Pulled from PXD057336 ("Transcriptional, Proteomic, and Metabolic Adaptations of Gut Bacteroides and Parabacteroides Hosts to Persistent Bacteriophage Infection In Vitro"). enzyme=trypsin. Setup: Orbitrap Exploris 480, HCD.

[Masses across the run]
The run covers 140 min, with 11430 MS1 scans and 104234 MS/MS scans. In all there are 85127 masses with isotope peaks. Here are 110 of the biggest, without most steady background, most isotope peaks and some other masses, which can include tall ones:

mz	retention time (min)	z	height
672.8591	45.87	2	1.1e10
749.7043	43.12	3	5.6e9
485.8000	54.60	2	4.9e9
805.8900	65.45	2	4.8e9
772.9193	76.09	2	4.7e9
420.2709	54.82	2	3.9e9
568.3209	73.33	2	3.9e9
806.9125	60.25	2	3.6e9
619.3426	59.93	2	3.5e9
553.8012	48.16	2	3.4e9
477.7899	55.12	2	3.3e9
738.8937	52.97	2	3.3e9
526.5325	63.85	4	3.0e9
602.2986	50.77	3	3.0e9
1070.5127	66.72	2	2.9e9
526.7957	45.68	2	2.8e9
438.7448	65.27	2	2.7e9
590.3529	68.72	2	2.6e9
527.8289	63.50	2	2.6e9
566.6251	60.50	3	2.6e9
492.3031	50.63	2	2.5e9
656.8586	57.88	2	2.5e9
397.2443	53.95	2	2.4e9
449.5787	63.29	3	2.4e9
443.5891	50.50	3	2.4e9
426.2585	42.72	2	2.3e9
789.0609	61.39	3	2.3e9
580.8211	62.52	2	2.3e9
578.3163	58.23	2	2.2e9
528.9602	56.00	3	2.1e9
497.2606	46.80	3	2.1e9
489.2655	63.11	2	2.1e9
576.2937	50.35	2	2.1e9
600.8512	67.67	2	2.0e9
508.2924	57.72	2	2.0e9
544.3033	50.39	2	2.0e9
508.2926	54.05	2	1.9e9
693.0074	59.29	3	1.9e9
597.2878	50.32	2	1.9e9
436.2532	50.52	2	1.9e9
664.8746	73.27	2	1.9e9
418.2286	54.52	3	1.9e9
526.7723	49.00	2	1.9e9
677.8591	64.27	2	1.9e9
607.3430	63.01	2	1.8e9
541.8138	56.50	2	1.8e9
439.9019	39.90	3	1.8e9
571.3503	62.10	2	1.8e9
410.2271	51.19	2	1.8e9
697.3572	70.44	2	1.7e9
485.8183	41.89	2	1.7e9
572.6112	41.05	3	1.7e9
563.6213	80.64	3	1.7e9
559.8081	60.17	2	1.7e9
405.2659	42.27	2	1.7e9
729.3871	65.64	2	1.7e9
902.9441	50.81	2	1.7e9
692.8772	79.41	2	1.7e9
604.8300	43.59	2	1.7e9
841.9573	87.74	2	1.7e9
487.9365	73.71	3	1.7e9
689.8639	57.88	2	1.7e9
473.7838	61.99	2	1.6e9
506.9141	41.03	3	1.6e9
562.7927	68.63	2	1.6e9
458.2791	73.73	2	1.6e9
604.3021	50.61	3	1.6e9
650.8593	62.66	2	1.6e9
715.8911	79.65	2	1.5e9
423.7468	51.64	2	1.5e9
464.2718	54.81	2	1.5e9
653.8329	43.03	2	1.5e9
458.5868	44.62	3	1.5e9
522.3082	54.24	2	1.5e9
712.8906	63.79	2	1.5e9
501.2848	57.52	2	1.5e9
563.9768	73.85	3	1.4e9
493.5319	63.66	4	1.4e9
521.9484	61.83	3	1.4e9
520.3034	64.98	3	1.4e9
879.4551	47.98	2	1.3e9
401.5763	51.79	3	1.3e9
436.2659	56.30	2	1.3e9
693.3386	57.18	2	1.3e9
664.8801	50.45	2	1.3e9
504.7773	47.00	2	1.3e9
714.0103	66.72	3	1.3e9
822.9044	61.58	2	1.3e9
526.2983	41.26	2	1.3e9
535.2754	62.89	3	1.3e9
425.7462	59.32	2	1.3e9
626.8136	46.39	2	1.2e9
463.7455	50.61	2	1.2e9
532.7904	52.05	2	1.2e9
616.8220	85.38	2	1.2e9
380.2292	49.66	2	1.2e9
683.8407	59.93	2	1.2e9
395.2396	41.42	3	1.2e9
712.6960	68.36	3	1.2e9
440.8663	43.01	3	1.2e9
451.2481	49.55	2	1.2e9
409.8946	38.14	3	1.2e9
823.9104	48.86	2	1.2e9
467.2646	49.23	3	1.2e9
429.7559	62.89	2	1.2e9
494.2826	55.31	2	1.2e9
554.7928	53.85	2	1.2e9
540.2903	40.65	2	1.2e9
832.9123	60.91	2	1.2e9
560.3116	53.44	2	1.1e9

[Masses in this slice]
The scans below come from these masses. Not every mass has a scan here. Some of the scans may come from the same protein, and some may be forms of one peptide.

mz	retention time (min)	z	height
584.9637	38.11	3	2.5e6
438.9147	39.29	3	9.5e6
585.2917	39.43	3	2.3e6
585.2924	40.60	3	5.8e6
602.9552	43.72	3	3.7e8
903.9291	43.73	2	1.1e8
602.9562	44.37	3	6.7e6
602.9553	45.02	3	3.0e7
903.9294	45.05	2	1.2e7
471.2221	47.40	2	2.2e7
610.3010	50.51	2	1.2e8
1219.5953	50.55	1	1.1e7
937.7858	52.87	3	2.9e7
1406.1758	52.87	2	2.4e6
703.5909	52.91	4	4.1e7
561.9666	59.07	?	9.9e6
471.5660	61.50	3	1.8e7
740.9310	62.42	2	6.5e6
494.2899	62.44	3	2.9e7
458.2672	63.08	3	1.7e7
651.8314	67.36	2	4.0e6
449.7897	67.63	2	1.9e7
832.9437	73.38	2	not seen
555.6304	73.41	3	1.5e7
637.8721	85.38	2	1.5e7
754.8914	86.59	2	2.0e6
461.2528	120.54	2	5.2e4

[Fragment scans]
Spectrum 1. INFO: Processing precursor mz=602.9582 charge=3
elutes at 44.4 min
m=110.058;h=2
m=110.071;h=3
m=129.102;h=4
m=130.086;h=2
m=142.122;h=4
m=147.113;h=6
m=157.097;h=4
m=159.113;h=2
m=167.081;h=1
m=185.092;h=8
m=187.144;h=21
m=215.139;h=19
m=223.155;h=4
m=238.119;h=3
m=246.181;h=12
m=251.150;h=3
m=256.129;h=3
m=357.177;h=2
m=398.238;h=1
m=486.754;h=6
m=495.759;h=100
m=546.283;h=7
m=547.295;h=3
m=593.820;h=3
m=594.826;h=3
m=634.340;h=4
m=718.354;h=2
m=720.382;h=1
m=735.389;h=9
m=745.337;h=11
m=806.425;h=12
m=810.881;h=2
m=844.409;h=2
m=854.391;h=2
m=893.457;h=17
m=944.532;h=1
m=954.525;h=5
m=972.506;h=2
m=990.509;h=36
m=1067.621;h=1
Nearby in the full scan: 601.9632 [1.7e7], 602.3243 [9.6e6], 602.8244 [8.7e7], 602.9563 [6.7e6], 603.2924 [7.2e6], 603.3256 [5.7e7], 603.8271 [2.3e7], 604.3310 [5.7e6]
Candidates, best first:
1. VSDAASQWEVKDGSAEK: 0.60
From: Lamin tail domain-containing protein (DWX27_04505, A0A415A8L3, Bacteroides intestinalis), if the peptide is right
Peak annotations: 147.113 y1; 129.102 y1-H2O; 854.391 y16++; 130.086 y1-NH3; 159.113 a2; 810.881 y15++
Probable co-eluting peptide: ITPSATSSVDVK, 2+, precursor 602.83. Ions: 215.139 b2; 246.181 y2; 634.340 y6; 735.389 y7; 806.425 y8; 893.457 y9; 990.509 y10

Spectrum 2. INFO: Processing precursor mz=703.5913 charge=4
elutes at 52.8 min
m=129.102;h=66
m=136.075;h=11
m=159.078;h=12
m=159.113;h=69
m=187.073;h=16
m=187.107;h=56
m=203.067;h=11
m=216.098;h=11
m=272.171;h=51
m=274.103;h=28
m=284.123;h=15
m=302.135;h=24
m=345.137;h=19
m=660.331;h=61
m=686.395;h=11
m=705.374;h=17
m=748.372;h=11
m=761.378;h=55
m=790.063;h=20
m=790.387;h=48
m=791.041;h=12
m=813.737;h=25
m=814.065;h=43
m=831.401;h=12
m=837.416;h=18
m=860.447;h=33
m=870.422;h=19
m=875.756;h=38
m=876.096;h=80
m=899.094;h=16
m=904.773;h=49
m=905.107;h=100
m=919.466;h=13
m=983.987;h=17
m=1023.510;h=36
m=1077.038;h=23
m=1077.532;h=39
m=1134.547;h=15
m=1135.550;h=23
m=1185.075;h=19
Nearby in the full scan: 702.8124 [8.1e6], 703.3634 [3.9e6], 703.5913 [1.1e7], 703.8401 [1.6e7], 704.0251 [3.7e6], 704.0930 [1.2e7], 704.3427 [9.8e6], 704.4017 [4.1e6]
Candidates, best first:
1. VSDAASQWEVKDGSAEKYVTPSTNNK: 0.99
From: Lamin tail domain-containing protein (DWX27_04505, A0A415A8L3, Bacteroides intestinalis)
Peak annotations: 876.096 y24+++ iso1; 159.113 a2; 129.102 y1-H2O; 660.331 y6; 187.107 b2; 761.378 y7; 814.065 y22+++ iso1; 1077.532 y19++ iso1; 875.756 y24+++; 1023.510 y9; 860.447 y8; 274.103 int. SDA; 813.737 y22+++; 302.135 b3; 1077.038 y19++; 345.137 int. SDAA; 837.416 y23+++; 983.987 y18++; 187.073 int. DA; 284.123 b3-H2O; 919.466 y17++; 159.078 int. AS; 203.067 int. SD; 136.075 imm Y; 748.372 y14++; 216.098 int. SQ

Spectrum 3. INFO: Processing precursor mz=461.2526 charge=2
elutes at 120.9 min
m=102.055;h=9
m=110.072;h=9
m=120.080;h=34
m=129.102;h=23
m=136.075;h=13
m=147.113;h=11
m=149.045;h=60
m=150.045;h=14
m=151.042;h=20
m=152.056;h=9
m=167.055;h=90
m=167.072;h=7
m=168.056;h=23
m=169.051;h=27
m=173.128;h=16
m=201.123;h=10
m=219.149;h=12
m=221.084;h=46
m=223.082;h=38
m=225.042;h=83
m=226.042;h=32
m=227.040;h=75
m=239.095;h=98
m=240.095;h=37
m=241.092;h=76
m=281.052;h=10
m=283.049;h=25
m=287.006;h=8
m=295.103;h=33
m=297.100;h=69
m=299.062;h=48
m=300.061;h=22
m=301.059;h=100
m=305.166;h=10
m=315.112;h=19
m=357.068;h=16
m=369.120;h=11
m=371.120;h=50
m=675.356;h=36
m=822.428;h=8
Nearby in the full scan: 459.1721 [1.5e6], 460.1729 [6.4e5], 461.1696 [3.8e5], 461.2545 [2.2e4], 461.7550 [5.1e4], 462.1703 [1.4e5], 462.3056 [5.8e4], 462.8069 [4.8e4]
Candidates, best first: no reliable match

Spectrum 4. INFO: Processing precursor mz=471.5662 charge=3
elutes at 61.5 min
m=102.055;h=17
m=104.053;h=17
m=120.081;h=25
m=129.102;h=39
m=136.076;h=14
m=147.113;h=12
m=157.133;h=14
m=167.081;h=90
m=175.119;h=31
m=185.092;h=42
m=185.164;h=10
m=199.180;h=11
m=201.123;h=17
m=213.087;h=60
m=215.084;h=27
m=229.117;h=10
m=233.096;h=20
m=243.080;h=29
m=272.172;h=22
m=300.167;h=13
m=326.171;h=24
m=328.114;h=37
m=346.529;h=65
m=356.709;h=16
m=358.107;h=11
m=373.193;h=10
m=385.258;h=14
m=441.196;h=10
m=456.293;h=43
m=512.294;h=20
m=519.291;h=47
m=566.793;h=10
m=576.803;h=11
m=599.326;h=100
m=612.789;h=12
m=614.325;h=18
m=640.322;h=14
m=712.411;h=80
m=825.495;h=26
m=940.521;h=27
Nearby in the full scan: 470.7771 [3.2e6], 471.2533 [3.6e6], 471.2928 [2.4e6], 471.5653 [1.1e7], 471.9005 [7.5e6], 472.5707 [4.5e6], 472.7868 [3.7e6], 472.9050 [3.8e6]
Candidates, best first:
1. EMDPDIISSHIR: 0.99
From: Uncharacterized protein (DWZ32_09375, A0AB37MDT4, Bacteroides intestinalis)
Peak annotations: 599.326 y5; 712.411 y6; 346.529 y9+++; 213.087 int. DP; 519.291 y9++; 185.092 int. DP-CO; 328.114 int. DPD; 175.119 y1; 243.080 b2-H2O; 940.521 y8; 825.495 y7; 326.171 int. PDI; 233.096 a2; 512.294 y4; 102.055 a1; 201.123 int. IS; 104.053 imm M; 356.709 y6++; 300.167 y5++; 358.107 b3-H2O; 576.803 y10++; 441.196 int. DPDI; 229.117 int. DI

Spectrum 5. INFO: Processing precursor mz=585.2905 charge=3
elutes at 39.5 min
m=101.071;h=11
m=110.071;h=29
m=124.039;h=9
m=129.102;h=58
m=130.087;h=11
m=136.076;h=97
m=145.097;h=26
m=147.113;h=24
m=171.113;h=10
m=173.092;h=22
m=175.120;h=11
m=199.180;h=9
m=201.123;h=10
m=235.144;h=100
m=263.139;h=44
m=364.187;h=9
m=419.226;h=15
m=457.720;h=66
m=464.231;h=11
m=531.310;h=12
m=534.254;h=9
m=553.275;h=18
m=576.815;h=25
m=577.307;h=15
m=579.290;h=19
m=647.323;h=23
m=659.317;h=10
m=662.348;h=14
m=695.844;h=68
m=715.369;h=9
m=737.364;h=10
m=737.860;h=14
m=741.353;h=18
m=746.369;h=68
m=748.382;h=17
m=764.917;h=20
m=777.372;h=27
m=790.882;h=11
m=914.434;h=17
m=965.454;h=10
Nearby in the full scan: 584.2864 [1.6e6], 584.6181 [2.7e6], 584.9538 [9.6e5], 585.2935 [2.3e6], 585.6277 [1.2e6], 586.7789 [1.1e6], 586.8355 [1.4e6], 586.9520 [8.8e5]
Candidates, best first:
1. YVTPSTNN(deam)KTIDSNAK: 0.55
2. YVTPSTN(deam)NKTLDSNAK: 0.25
3. YVTPSTNN(deam)KTLDSNAK: 0.20
From: Lamin tail domain-containing protein (DWX27_04505, A0A415A8L3, Bacteroides intestinalis)
Peak annotations under the best match: 235.144 a2; 136.076 imm Y; 695.844 y13++; 746.369 y14++; 129.102 y1-H2O; 263.139 b2; 147.113 y1; 579.290 precursor-H2O+++; 553.275 y10++; 748.382 y7; 419.226 y4; 737.860 y14-NH3++; 464.231 y13+++; 130.087 y1-NH3; 737.364 y14-H2O++; 201.123 y2-NH3; 659.317 b12-H2O++; 364.187 b3; 534.254 y5

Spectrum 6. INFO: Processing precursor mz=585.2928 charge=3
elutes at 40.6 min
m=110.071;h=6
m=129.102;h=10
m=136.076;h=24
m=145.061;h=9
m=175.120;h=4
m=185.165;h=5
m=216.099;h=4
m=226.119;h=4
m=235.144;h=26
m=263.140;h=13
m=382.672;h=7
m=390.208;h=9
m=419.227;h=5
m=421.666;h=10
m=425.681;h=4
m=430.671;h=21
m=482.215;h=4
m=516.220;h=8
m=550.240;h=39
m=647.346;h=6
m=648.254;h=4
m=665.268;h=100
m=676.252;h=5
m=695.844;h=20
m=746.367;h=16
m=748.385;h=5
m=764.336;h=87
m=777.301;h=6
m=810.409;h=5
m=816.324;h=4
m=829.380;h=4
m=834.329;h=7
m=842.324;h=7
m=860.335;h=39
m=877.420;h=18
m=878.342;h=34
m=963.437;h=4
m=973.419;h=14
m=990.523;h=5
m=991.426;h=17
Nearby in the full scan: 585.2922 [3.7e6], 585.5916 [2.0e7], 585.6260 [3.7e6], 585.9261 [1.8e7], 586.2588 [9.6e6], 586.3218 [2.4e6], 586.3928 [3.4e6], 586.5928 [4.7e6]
Candidates, best first:
1. YVTPSTN(deam)NKTIDSNAK: 0.60
2. YVTPSTN(deam)NKTLDSNAK: 0.25
The sequence fits with Ile and with Leu.
From: Lamin tail domain-containing protein (DWX27_04505, A0A415A8L3, Bacteroides intestinalis)
Peak annotations under the best match: 764.336 b7; 235.144 a2; 136.076 imm Y; 695.844 y13++; 746.367 y14++; 263.140 b2; 129.102 y1-H2O; 647.346 y6; 419.227 y4; 990.523 y9; 748.385 y7

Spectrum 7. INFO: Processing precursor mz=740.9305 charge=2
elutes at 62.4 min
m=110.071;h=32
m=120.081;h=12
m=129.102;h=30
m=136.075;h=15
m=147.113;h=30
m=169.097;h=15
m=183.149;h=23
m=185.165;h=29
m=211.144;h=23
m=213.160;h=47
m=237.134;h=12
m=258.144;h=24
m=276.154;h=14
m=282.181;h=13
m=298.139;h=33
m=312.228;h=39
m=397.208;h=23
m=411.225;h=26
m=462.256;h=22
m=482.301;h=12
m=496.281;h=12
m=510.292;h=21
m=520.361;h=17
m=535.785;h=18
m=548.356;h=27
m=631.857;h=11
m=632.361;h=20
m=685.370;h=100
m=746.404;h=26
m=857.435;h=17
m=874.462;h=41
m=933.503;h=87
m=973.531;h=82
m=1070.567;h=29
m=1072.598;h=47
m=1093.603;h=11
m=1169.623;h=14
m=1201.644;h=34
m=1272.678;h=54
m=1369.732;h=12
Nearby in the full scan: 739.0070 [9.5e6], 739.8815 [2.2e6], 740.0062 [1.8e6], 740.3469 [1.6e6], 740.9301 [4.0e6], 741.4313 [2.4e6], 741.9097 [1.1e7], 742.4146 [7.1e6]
Candidates, best first:
1. VLVVHPFAETIQK: 0.98
From: Uncharacterized protein (DWZ32_09375, A0AB37MDT4, Bacteroides intestinalis)
Peak annotations: 933.503 y8; 213.160 b2; 312.228 b3; 110.071 imm H; 147.113 y1; 129.102 y1-H2O; 1070.567 y9; 185.165 a2; 548.356 b5; 258.144 y2-NH3; 535.785 y9++; 520.361 a5; 1169.623 y10; 120.081 imm F; 1093.603 b10
Probable co-eluting peptide: LPAEVVQNGISVEK, 2+, precursor 741.91. Ions: 211.144 b2; 276.154 y2; 282.181 b3; 411.225 b4; 462.256 y4; 510.292 b5; 632.361 y6; 746.404 y7; 874.462 y8; 973.531 y9; 1072.598 y10; 1201.644 y11; 1272.678 y12; 1369.732 y13

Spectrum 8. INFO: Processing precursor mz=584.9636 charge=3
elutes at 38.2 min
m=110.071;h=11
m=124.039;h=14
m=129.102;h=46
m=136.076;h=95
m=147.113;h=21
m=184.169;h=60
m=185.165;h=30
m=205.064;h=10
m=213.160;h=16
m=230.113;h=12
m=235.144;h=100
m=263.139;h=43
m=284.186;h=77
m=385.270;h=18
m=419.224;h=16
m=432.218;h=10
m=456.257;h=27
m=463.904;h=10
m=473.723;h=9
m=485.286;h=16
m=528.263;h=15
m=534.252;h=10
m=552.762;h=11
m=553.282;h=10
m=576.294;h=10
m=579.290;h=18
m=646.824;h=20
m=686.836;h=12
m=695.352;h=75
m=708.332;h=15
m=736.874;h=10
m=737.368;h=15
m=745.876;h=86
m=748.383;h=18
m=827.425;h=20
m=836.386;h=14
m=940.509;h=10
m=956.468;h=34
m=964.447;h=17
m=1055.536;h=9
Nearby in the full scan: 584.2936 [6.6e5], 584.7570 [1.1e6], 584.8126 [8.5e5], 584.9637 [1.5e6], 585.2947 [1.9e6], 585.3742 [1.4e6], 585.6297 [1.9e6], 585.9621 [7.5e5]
Candidates, best first:
1. YVTPSTNNKTIDSNAK: 0.80
2. YVTPSTNNKTLDSNAK: 0.10
The sequence fits with Ile and with Leu.
From: Lamin tail domain-containing protein (DWX27_04505, A0A415A8L3, Bacteroides intestinalis)
Peak annotations under the best match: 235.144 a2; 136.076 imm Y; 745.876 y14++; 695.352 y13++; 129.102 y1-H2O; 263.139 b2; 147.113 y1; 646.824 y12++; 748.383 y7; 579.290 precursor-NH3+++; 419.224 y4; 737.368 y14-NH3++; 686.836 y13-NH3++; 463.904 y13+++; 736.874 y14-H2O++; 534.252 y5

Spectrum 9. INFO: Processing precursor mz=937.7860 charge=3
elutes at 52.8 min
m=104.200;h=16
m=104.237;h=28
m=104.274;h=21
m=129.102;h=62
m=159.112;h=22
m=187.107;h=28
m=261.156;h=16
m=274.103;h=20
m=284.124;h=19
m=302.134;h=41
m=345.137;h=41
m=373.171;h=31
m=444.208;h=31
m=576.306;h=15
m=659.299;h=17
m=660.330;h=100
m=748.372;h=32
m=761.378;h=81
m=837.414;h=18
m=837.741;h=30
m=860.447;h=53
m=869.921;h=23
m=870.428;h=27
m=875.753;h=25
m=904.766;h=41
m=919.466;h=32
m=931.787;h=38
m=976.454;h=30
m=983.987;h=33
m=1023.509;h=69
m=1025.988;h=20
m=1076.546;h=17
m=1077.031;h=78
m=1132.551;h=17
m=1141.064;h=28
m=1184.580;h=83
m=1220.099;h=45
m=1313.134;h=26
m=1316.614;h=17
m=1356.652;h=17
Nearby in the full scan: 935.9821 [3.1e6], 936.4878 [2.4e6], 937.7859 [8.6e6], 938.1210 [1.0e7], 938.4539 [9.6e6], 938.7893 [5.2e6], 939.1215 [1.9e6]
The same neutral mass as scan 2, at another charge and at about the same time. The peaks in common include that scan's y8, y9, y14++, y17++, y18++, y19++, y23+++ and y24+++.
Candidates, best first:
1. VSDAASQWEVKDGSAEKYVTPSTNNK: 0.99
From: Lamin tail domain-containing protein (DWX27_04505, A0A415A8L3, Bacteroides intestinalis)
Peak annotations: 660.330 y6; 1184.580 y21++; 761.378 y7; 1077.031 y19++; 1023.509 y9; 129.102 y1-H2O; 860.447 y8; 1220.099 y22++; 302.134 b3; 904.766 y25+++; 931.787 precursor-H2O+++; 983.987 y18++; 748.372 y14++; 919.466 y17++; 373.171 b4; 444.208 b5; 976.454 b18++; 837.741 y23+++ iso1; 187.107 b2; 1141.064 y20++; 1313.134 y24++; 875.753 y24+++; 159.112 a2; 1025.988 b19++; 274.103 int. SDA; 284.124 b3-H2O; 837.414 y23+++; 659.299 b7; 1316.614 b12; 1132.551 y20-NH3++; 1356.652 y25++; 261.156 y2; 576.306 y10++

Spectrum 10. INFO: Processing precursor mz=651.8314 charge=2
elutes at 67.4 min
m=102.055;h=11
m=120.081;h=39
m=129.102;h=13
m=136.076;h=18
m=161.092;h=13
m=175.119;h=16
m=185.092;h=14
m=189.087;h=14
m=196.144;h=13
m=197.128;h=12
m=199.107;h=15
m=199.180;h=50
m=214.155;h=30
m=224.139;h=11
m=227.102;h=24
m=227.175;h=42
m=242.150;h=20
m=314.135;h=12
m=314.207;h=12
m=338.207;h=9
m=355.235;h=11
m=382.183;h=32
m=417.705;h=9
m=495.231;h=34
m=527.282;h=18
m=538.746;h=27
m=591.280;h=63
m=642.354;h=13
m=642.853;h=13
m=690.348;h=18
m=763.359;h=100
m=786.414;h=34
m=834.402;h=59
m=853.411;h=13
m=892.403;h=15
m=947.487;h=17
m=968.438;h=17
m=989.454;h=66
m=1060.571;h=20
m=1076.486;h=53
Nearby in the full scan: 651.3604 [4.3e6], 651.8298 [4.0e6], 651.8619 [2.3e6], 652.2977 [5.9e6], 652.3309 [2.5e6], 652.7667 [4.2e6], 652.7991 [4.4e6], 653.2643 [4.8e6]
Candidates, best first:
1. LLSPEPC(cam)MLSR: 0.99
From: Uncharacterized protein (DWZ32_09375, A0AB37MDT4, Bacteroides intestinalis)
Peak annotations: 763.359 y6; 989.454 y8; 1076.486 y9; 199.180 a2; 227.175 b2; 495.231 y8++; 382.183 y6++; 538.746 y9++; 227.102 int. PE; 175.119 y1; 892.403 y7; 199.107 int. PE-CO; 185.092 int. SP; 314.207 b3; 314.135 int. SPE; 102.055 imm E
Probable co-eluting peptide: TSFDYVPEM(ox)AK, 2+, precursor 652.29. Ions: 189.087 b2; 591.280 y5; 690.348 y6; 853.411 y7; 968.438 y8

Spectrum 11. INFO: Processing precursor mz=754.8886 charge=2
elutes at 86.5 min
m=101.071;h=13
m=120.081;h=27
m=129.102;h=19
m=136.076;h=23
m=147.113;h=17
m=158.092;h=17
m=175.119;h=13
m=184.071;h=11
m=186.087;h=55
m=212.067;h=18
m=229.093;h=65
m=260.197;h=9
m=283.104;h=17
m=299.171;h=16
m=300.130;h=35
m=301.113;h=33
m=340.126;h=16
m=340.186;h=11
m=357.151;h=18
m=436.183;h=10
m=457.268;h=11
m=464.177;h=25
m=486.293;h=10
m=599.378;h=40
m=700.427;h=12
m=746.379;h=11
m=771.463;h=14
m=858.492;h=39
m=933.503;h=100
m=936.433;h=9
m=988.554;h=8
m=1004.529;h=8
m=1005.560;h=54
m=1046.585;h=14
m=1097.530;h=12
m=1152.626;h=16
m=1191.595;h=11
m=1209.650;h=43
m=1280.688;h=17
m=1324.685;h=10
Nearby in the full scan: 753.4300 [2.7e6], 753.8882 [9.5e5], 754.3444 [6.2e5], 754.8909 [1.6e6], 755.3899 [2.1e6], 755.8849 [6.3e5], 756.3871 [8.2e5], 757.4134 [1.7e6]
Candidates, best first:
1. NNAGFFSATPELLK: 0.99
From: Uncharacterized protein (DWZ32_09375, A0AB37MDT4, Bacteroides intestinalis)
Peak annotations: 229.093 b2; 186.087 int. NA; 1005.560 y9; 1209.650 y11; 599.378 y5; 858.492 y8; 300.130 b3; 120.081 imm F; 129.102 y1-H2O; 357.151 b4; 212.067 b2-NH3; 283.104 b3-NH3; 158.092 int. NA-CO; 147.113 y1; 1280.688 y12; 1152.626 y10; 340.126 b4-NH3; 771.463 y7; 700.427 y6; 746.379 precursor-NH3++; 340.186 int. PEL; 260.197 y2

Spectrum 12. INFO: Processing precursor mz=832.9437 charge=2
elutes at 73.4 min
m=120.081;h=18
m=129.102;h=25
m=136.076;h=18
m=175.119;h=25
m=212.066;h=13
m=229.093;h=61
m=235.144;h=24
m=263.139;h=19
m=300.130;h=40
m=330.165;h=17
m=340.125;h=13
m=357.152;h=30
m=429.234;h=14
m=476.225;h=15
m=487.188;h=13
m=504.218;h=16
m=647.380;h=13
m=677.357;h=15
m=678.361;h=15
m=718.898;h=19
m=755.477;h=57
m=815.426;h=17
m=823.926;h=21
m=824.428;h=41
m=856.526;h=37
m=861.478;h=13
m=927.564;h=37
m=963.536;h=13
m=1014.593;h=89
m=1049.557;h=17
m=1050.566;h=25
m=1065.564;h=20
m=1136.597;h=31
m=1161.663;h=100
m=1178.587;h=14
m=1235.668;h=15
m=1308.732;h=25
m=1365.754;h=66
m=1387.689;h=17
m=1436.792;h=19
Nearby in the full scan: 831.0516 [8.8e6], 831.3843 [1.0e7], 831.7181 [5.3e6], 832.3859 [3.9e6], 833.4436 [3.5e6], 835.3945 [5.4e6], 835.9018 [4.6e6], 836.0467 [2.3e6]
Compared with scan 11, the neutral mass is about 156.11 Da heavier. Recurring here: scan 11's b2, b3 and b4. Moved by the same mass: scan 11's y5 to 755.477 (y6 here), y6 to 856.526 (y7 here), y7 to 927.564 (y8 here), y8 to 1014.593 (y9 here), y9 to 1161.663 (y10 here).
Candidates, best first:
1. NNAGFFSATPELLKR: 0.99
From: Uncharacterized protein (DWZ32_09375, A0AB37MDT4, Bacteroides intestinalis)
Peak annotations: 1161.663 y10; 1014.593 y9; 1365.754 y12; 229.093 b2; 755.477 y6; 824.428 precursor-NH3++; 300.130 b3; 927.564 y8; 856.526 y7; 357.152 b4; 1308.732 y11; 175.119 y1; 718.898 y13++; 1436.792 y13; 120.081 imm F; 504.218 b5; 476.225 a5; 340.125 b4-NH3; 487.188 b5-NH3; 212.066 b2-NH3
Probable co-eluting peptide: LSEVVASTMVGGATLTK, 2+, precursor 832.45. Ions: 330.165 b3; 429.234 b4; 1065.564 y11; 1136.597 y12; 1235.668 y13

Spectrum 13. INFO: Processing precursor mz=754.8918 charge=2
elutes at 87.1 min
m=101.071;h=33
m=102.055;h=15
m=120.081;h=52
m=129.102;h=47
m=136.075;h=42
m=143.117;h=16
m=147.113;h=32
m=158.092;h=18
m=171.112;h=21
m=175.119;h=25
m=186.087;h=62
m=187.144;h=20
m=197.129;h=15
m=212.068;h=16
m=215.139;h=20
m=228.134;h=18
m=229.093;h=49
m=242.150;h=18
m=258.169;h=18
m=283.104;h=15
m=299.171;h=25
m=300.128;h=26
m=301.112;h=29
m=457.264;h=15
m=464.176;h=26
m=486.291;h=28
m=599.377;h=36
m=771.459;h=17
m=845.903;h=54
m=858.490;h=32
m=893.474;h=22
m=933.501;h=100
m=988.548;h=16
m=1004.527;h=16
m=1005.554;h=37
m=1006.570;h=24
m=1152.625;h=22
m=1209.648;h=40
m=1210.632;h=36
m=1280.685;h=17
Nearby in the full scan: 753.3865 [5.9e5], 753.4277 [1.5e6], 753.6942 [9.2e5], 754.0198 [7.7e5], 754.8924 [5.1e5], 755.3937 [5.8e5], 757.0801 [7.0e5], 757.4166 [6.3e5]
Same precursor as scan 11. Recurring here: scan 11's y1, y5, y7, y8, y9, y10, y11 and y12.
Candidates, best first:
1. NNAGFFSATPELLK: 0.99
From: Uncharacterized protein (DWZ32_09375, A0AB37MDT4, Bacteroides intestinalis)
Peak annotations: 120.081 imm F; 229.093 b2; 129.102 y1-H2O; 1209.648 y11; 1005.554 y9; 599.377 y5; 147.113 y1; 858.490 y8; 300.128 b3; 1152.625 y10; 1280.685 y12; 771.459 y7; 212.068 b2-NH3; 283.104 b3-NH3; 102.055 imm E

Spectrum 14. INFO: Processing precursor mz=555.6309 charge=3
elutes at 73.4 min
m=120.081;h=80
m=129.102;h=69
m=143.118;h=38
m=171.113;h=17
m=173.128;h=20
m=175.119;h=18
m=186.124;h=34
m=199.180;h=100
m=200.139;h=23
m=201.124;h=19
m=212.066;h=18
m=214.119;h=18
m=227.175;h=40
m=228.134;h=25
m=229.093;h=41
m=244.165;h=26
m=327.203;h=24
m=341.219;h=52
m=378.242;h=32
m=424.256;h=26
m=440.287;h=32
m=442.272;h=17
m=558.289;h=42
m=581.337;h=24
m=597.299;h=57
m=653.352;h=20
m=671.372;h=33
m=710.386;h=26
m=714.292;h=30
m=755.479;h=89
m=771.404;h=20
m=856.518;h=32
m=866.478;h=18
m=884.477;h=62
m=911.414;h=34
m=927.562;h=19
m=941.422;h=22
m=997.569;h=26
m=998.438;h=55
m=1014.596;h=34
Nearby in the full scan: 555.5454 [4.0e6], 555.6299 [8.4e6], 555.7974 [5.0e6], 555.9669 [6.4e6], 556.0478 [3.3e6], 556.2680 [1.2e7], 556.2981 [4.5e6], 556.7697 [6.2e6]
Same neutral mass as scan 12, in a different charge state and at about the same time. Recurring here: scan 12's b2, y1, y6, y7, y8 and y9.
Candidates, best first:
1. NNAGFFSATPELLKR: 0.99
From: Uncharacterized protein (DWZ32_09375, A0AB37MDT4, Bacteroides intestinalis)
Peak annotations: 755.479 y6; 120.081 imm F; 229.093 b2; 1014.596 y9; 378.242 y6++; 856.518 y7; 997.569 y9-NH3; 710.386 y13-NH3++; 581.337 y10++; 200.139 y3-NH3++; 927.562 y8; 175.119 y1; 212.066 b2-NH3

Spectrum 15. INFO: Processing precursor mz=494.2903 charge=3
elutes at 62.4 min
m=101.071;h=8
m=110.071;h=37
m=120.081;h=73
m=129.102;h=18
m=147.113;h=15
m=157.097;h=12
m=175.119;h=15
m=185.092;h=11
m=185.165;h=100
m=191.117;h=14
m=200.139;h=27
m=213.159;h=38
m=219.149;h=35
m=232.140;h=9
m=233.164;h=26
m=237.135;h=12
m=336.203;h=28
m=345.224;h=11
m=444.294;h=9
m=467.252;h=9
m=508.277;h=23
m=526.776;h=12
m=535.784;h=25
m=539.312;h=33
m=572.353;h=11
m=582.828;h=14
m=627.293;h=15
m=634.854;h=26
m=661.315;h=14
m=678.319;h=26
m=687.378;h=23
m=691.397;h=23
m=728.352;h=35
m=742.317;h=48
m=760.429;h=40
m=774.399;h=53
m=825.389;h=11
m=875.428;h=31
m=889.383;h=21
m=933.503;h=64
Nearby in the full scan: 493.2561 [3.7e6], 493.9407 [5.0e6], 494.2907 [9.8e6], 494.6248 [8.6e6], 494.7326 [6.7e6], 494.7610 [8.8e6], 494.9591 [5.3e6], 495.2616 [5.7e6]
Same neutral mass as scan 7, at another charge and at about the same time. The peaks in common include that scan's b2, y1, y8 and y9++.
Candidates, best first:
1. VLVVHPFAETIQK: 0.90
From: Uncharacterized protein (DWZ32_09375, A0AB37MDT4, Bacteroides intestinalis)
Peak annotations: 185.165 a2; 120.081 imm F; 933.503 y8; 213.159 b2; 110.071 imm H; 336.203 int. VVH; 634.854 y11++; 535.784 y9++; 691.397 y12++; 129.102 y1-H2O; 147.113 y1; 526.776 y9-H2O++; 467.252 y8++; 101.071 imm Q

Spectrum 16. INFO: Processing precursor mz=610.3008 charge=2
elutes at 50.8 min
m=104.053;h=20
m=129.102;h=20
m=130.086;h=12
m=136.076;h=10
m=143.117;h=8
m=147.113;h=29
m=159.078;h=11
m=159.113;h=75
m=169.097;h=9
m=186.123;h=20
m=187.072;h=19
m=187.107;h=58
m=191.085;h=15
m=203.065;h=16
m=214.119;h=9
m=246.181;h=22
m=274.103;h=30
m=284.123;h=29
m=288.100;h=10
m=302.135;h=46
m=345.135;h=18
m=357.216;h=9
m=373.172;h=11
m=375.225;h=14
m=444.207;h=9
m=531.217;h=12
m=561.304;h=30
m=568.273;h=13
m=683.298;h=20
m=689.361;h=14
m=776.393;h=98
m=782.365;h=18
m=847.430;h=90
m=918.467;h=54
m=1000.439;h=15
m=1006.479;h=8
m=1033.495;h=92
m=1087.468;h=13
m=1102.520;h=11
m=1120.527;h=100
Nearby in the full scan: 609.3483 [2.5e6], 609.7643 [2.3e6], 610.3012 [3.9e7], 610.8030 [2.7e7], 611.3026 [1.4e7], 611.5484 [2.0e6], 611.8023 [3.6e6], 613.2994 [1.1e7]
Compared with scan 9, this peptide measures about 1591.75 Da lighter. Recurring here: that scan's b2, b3, b4 and b5.
Candidates, best first:
1. VSDAASQWEVK: 0.99
From: Lamin tail domain-containing protein (DWX27_04505, A0A415A8L3, Bacteroides intestinalis)
Peak annotations: 1120.527 y10; 776.393 y6; 1033.495 y9; 847.430 y7; 159.113 a2; 187.107 b2; 918.467 y8; 302.135 b3; 274.103 int. SDA; 561.304 y4; 147.113 y1; 284.123 b3-H2O; 246.181 y2; 129.102 y1-H2O; 187.072 int. DA; 203.065 int. SD; 689.361 y5; 375.225 y3; 531.217 int. SQWE; 130.086 y1-NH3; 373.172 b4; 159.078 int. AS; 1102.520 y10-H2O; 357.216 y3-H2O; 169.097 b2-H2O; 444.207 b5
Probable co-eluting peptide: MSSMVDYTER, 2+, precursor 609.76. Ions: 568.273 y4; 683.298 y5; 782.365 y6; 1000.439 y8; 1087.468 y9

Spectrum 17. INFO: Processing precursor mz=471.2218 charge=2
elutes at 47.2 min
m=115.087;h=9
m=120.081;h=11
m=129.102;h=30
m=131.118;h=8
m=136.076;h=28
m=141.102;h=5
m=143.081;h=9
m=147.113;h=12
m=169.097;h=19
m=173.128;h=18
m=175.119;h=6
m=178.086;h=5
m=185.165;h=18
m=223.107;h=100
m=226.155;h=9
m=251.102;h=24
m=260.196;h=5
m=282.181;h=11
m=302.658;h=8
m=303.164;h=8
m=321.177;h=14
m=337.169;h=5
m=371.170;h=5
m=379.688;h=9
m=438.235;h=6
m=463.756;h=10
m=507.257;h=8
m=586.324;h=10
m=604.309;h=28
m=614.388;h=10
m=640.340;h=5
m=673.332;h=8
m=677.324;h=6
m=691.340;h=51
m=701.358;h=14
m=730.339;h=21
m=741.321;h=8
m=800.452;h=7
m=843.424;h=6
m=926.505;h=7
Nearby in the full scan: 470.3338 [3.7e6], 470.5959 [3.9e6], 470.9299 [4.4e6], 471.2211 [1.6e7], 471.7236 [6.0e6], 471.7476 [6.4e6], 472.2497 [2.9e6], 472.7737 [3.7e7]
Candidates, best first:
1. SYSPWSSK: 0.99
From: Lamin tail domain-containing protein (DWX27_04505, A0A415A8L3, Bacteroides intestinalis)
Peak annotations: 223.107 a2; 691.340 y6; 129.102 y1-H2O; 604.309 y5; 136.076 imm Y; 251.102 b2; 321.177 y3; 147.113 y1; 302.658 y5++; 507.257 y4; 303.164 y3-H2O; 673.332 y6-H2O; 371.170 int. SPW; 337.169 y6-H2O++

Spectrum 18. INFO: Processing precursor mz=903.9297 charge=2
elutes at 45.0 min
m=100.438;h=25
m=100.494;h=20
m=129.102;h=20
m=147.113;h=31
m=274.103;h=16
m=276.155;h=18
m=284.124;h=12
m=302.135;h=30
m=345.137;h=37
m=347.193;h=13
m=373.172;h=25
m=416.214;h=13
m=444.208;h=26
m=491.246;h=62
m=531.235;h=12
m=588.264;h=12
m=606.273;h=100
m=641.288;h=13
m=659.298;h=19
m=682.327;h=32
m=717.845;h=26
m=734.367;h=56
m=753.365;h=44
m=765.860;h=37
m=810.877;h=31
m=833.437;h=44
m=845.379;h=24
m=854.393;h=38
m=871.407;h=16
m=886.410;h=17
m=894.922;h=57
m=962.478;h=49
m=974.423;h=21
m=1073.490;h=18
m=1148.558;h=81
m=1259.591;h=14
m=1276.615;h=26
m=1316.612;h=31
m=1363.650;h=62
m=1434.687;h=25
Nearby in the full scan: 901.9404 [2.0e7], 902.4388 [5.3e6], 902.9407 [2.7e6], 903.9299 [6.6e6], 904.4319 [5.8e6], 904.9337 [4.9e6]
Compared with scan 16, this peptide measures about 587.26 Da heavier. Shared peaks include scan 16's b3, b4, b5 and y1. Moved by the same mass: that scan's y2 to 833.437 (y8 here), y3 to 962.478 (y9 here), y4 to 1148.558 (y10 here), y5 to 1276.615 (y11 here), y6 to 1363.650 (y12 here).
Candidates, best first:
1. VSDAASQWEVKDGSAEK: 0.99
From: Lamin tail domain-containing protein (DWX27_04505, A0A415A8L3, Bacteroides intestinalis)
Peak annotations: 606.273 y6; 1148.558 y10; 1363.650 y12; 491.246 y5; 894.922 precursor-H2O++; 734.367 y7; 962.478 y9; 753.365 y14++; 833.437 y8; 854.393 y16++; 345.137 int. SDAA; 682.327 y12++; 1316.612 b12; 810.877 y15++; 147.113 y1; 302.135 b3; 444.208 b5; 717.845 y13++; 1276.615 y11; 373.172 b4; 1434.687 y13; 845.379 b8; 974.423 b9; 129.102 y1-H2O; 659.298 b7; 1073.490 b10; 276.155 y2; 274.103 int. SDA; 1259.591 y11-NH3; 641.288 b7-H2O; 416.214 y4-H2O; 347.193 y3; 284.124 b3-H2O; 588.264 y6-H2O; 531.235 b6

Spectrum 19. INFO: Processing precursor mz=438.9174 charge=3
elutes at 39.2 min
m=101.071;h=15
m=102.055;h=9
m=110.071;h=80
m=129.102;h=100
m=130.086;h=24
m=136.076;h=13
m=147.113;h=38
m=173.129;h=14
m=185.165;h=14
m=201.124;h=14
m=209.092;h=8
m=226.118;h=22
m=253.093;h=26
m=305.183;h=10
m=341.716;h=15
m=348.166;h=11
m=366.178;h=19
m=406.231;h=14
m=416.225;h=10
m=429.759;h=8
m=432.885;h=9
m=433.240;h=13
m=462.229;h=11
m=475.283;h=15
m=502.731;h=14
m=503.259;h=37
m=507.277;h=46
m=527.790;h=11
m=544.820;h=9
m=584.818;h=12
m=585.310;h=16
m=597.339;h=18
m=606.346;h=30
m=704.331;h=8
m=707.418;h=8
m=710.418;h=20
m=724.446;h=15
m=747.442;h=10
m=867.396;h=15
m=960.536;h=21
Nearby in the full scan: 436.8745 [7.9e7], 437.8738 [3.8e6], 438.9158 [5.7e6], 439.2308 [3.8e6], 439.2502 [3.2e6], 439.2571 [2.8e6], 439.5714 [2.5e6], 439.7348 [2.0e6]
Candidates, best first:
1. HDLPQPRPLNK: 0.90
From: Uncharacterized protein (DWZ32_09375, A0AB37MDT4, Bacteroides intestinalis)
Peak annotations: 129.102 y1-H2O; 110.071 imm H; 147.113 y1; 253.093 b2; 130.086 y1-NH3; 366.178 b3; 475.283 y8++; 724.446 y6; 101.071 imm Q; 433.240 precursor-NH3+++; 584.818 b10++; 527.790 b9++; 348.166 b3-H2O; 707.418 y6-NH3
Probable co-eluting peptide: LNKPSGIVTTSAK, 3+, precursor 439.26. Ions: 305.183 y3; 406.231 y4; 507.277 y5; 597.339 b6; 606.346 y6; 710.418 b7; 960.536 y10

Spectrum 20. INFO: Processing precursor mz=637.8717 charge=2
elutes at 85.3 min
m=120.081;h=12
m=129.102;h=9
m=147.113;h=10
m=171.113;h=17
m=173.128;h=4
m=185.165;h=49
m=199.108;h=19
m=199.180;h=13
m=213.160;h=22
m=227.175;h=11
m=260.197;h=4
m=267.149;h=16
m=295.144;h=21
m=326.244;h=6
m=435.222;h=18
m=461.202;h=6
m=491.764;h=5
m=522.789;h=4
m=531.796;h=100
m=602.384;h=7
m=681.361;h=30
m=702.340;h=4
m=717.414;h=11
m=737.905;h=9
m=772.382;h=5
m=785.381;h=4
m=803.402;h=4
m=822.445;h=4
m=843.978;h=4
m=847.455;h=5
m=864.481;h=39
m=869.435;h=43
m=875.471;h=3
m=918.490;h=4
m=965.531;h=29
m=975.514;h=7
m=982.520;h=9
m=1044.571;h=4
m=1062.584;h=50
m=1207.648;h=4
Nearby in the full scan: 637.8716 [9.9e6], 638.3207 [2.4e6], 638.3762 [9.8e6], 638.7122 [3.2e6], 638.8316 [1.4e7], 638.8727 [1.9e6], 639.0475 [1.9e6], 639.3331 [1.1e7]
Candidates, best first:
1. VLPTFDLQTIK: 0.99
From: Uncharacterized protein (DWZ32_09375, A0AB37MDT4, Bacteroides intestinalis)
Peak annotations: 531.796 y9++; 1062.584 y9; 185.165 a2; 864.481 y7; 965.531 y8; 213.160 b2; 199.108 int. PT; 171.113 int. PT-CO; 120.081 imm F; 717.414 y6; 147.113 y1; 129.102 y1-H2O; 602.384 y5; 461.202 int. PTFD; 847.455 y7-NH3; 522.789 y9-H2O++; 1044.571 y9-H2O; 260.197 y2

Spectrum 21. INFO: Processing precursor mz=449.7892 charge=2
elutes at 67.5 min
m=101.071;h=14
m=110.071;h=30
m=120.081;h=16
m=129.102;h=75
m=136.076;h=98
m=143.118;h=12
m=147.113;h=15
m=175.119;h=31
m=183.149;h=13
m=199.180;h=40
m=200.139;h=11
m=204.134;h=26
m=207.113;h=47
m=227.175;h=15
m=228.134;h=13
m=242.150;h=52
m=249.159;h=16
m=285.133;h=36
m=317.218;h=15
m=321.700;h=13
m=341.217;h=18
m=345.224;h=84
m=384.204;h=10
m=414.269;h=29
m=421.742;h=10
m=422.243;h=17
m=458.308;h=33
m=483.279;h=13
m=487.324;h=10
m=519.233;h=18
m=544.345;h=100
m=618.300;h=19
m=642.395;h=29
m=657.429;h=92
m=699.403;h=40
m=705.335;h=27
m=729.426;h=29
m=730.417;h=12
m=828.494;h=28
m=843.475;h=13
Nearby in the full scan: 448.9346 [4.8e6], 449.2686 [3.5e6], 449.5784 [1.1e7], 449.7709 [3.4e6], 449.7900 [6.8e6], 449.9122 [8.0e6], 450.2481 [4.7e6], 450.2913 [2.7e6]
Candidates, best first: not identified
A peptide near this m/z would explain some peaks: AYFHVSPSIGIR, 3+, precursor 449.58. Ions: 175.119 y1; 345.224 y3; 458.308 y4; 519.233 b4; 618.300 b5; 642.395 y6; 705.335 b6; 729.426 y7; 828.494 y8

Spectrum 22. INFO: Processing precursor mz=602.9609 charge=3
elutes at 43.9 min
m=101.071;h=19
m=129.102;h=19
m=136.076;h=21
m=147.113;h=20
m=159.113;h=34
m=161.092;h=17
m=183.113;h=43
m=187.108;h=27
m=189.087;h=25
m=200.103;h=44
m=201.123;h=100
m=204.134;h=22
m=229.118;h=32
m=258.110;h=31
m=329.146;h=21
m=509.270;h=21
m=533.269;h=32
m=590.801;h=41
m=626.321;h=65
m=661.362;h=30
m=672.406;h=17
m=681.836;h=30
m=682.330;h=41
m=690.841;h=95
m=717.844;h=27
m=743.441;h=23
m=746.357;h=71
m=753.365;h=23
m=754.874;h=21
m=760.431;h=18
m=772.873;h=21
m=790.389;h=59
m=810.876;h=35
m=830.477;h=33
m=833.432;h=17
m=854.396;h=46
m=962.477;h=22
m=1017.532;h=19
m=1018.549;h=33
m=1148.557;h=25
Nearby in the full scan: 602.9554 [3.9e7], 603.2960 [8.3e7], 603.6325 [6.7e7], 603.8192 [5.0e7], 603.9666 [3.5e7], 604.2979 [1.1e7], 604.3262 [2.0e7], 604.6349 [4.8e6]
Same neutral mass as scan 18, in a different charge state. The peaks in common include scan 18's y8, y9, y10, y12++, y13++, y14++, y15++ and y16++.
Candidates, best first:
1. VSDAASQWEVKDGSAEK: 0.90
From: Lamin tail domain-containing protein (DWX27_04505, A0A415A8L3, Bacteroides intestinalis)
Peak annotations: 854.396 y16++; 682.330 y12++; 810.876 y15++; 159.113 a2; 258.110 int. DAA; 187.108 b2; 717.844 y13++; 1148.557 y10; 753.365 y14++; 962.477 y9; 147.113 y1; 101.071 imm Q; 129.102 y1-H2O; 833.432 y8
Probable co-eluting peptide: STSTSAANALVGK, 2+, precursor 603.82. Ions: 189.087 b2; 204.134 y2; 672.406 y7; 743.441 y8; 830.477 y9; 1018.549 y11

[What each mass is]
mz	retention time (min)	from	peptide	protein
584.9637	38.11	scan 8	YVTPSTNNKTIDSNAK (I or L uncertain)	Lamin tail domain-containing protein (A0A415A8L3)
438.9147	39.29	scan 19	HDLPQPRPLNK	Uncharacterized protein (A0AB37MDT4)
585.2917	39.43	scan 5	YVTPSTNN(deam)KTIDSNAK (site uncertain)	Lamin tail domain-containing protein (A0A415A8L3)
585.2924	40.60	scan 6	YVTPSTN(deam)NKTIDSNAK (I or L uncertain)	Lamin tail domain-containing protein (A0A415A8L3)
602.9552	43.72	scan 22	VSDAASQWEVKDGSAEK	Lamin tail domain-containing protein (A0A415A8L3)
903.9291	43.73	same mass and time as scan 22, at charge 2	VSDAASQWEVKDGSAEK	Lamin tail domain-containing protein (A0A415A8L3)
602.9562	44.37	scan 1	VSDAASQWEVKDGSAEK (uncertain)	Lamin tail domain-containing protein (A0A415A8L3), if the peptide is right
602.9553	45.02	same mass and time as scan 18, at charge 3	VSDAASQWEVKDGSAEK	Lamin tail domain-containing protein (A0A415A8L3)
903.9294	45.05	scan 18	VSDAASQWEVKDGSAEK	Lamin tail domain-containing protein (A0A415A8L3)
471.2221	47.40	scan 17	SYSPWSSK	Lamin tail domain-containing protein (A0A415A8L3)
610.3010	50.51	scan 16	VSDAASQWEVK	Lamin tail domain-containing protein (A0A415A8L3)
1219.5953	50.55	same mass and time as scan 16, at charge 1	VSDAASQWEVK	Lamin tail domain-containing protein (A0A415A8L3)
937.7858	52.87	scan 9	VSDAASQWEVKDGSAEKYVTPSTNNK	Lamin tail domain-containing protein (A0A415A8L3)
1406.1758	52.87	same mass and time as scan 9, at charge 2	VSDAASQWEVKDGSAEKYVTPSTNNK	Lamin tail domain-containing protein (A0A415A8L3)
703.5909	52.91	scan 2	VSDAASQWEVKDGSAEKYVTPSTNNK	Lamin tail domain-containing protein (A0A415A8L3)
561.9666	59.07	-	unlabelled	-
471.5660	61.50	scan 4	EMDPDIISSHIR	Uncharacterized protein (A0AB37MDT4)
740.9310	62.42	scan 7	VLVVHPFAETIQK	Uncharacterized protein (A0AB37MDT4)
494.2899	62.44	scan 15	VLVVHPFAETIQK	Uncharacterized protein (A0AB37MDT4)
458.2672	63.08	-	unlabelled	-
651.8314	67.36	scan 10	LLSPEPC(cam)MLSR	Uncharacterized protein (A0AB37MDT4)
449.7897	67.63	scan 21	unlabelled	-
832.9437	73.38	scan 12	NNAGFFSATPELLKR	Uncharacterized protein (A0AB37MDT4)
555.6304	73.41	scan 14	NNAGFFSATPELLKR	Uncharacterized protein (A0AB37MDT4)
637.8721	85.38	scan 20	VLPTFDLQTIK	Uncharacterized protein (A0AB37MDT4)
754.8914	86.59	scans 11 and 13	NNAGFFSATPELLK	Uncharacterized protein (A0AB37MDT4)
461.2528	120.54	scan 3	unlabelled	-

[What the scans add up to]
- Scans 2, 5, 6, 8, 9, 16, 17, 18 and 22: 5 peptides of Lamin tail domain-containing protein (DWX27_04505, A0A415A8L3, Bacteroides intestinalis). These scans cover residues 157-189 and 292-299 of its 310 residues. Scan 1 may belong here too.
- Scans 4, 7, 10, 11, 12, 13, 14, 15, 19 and 20: 7 peptides of Uncharacterized protein (DWZ32_09375, A0AB37MDT4, Bacteroides intestinalis). These scans cover residues 20-42, 45-55, 100-114, 172-184 and 198-208 of its 323 residues.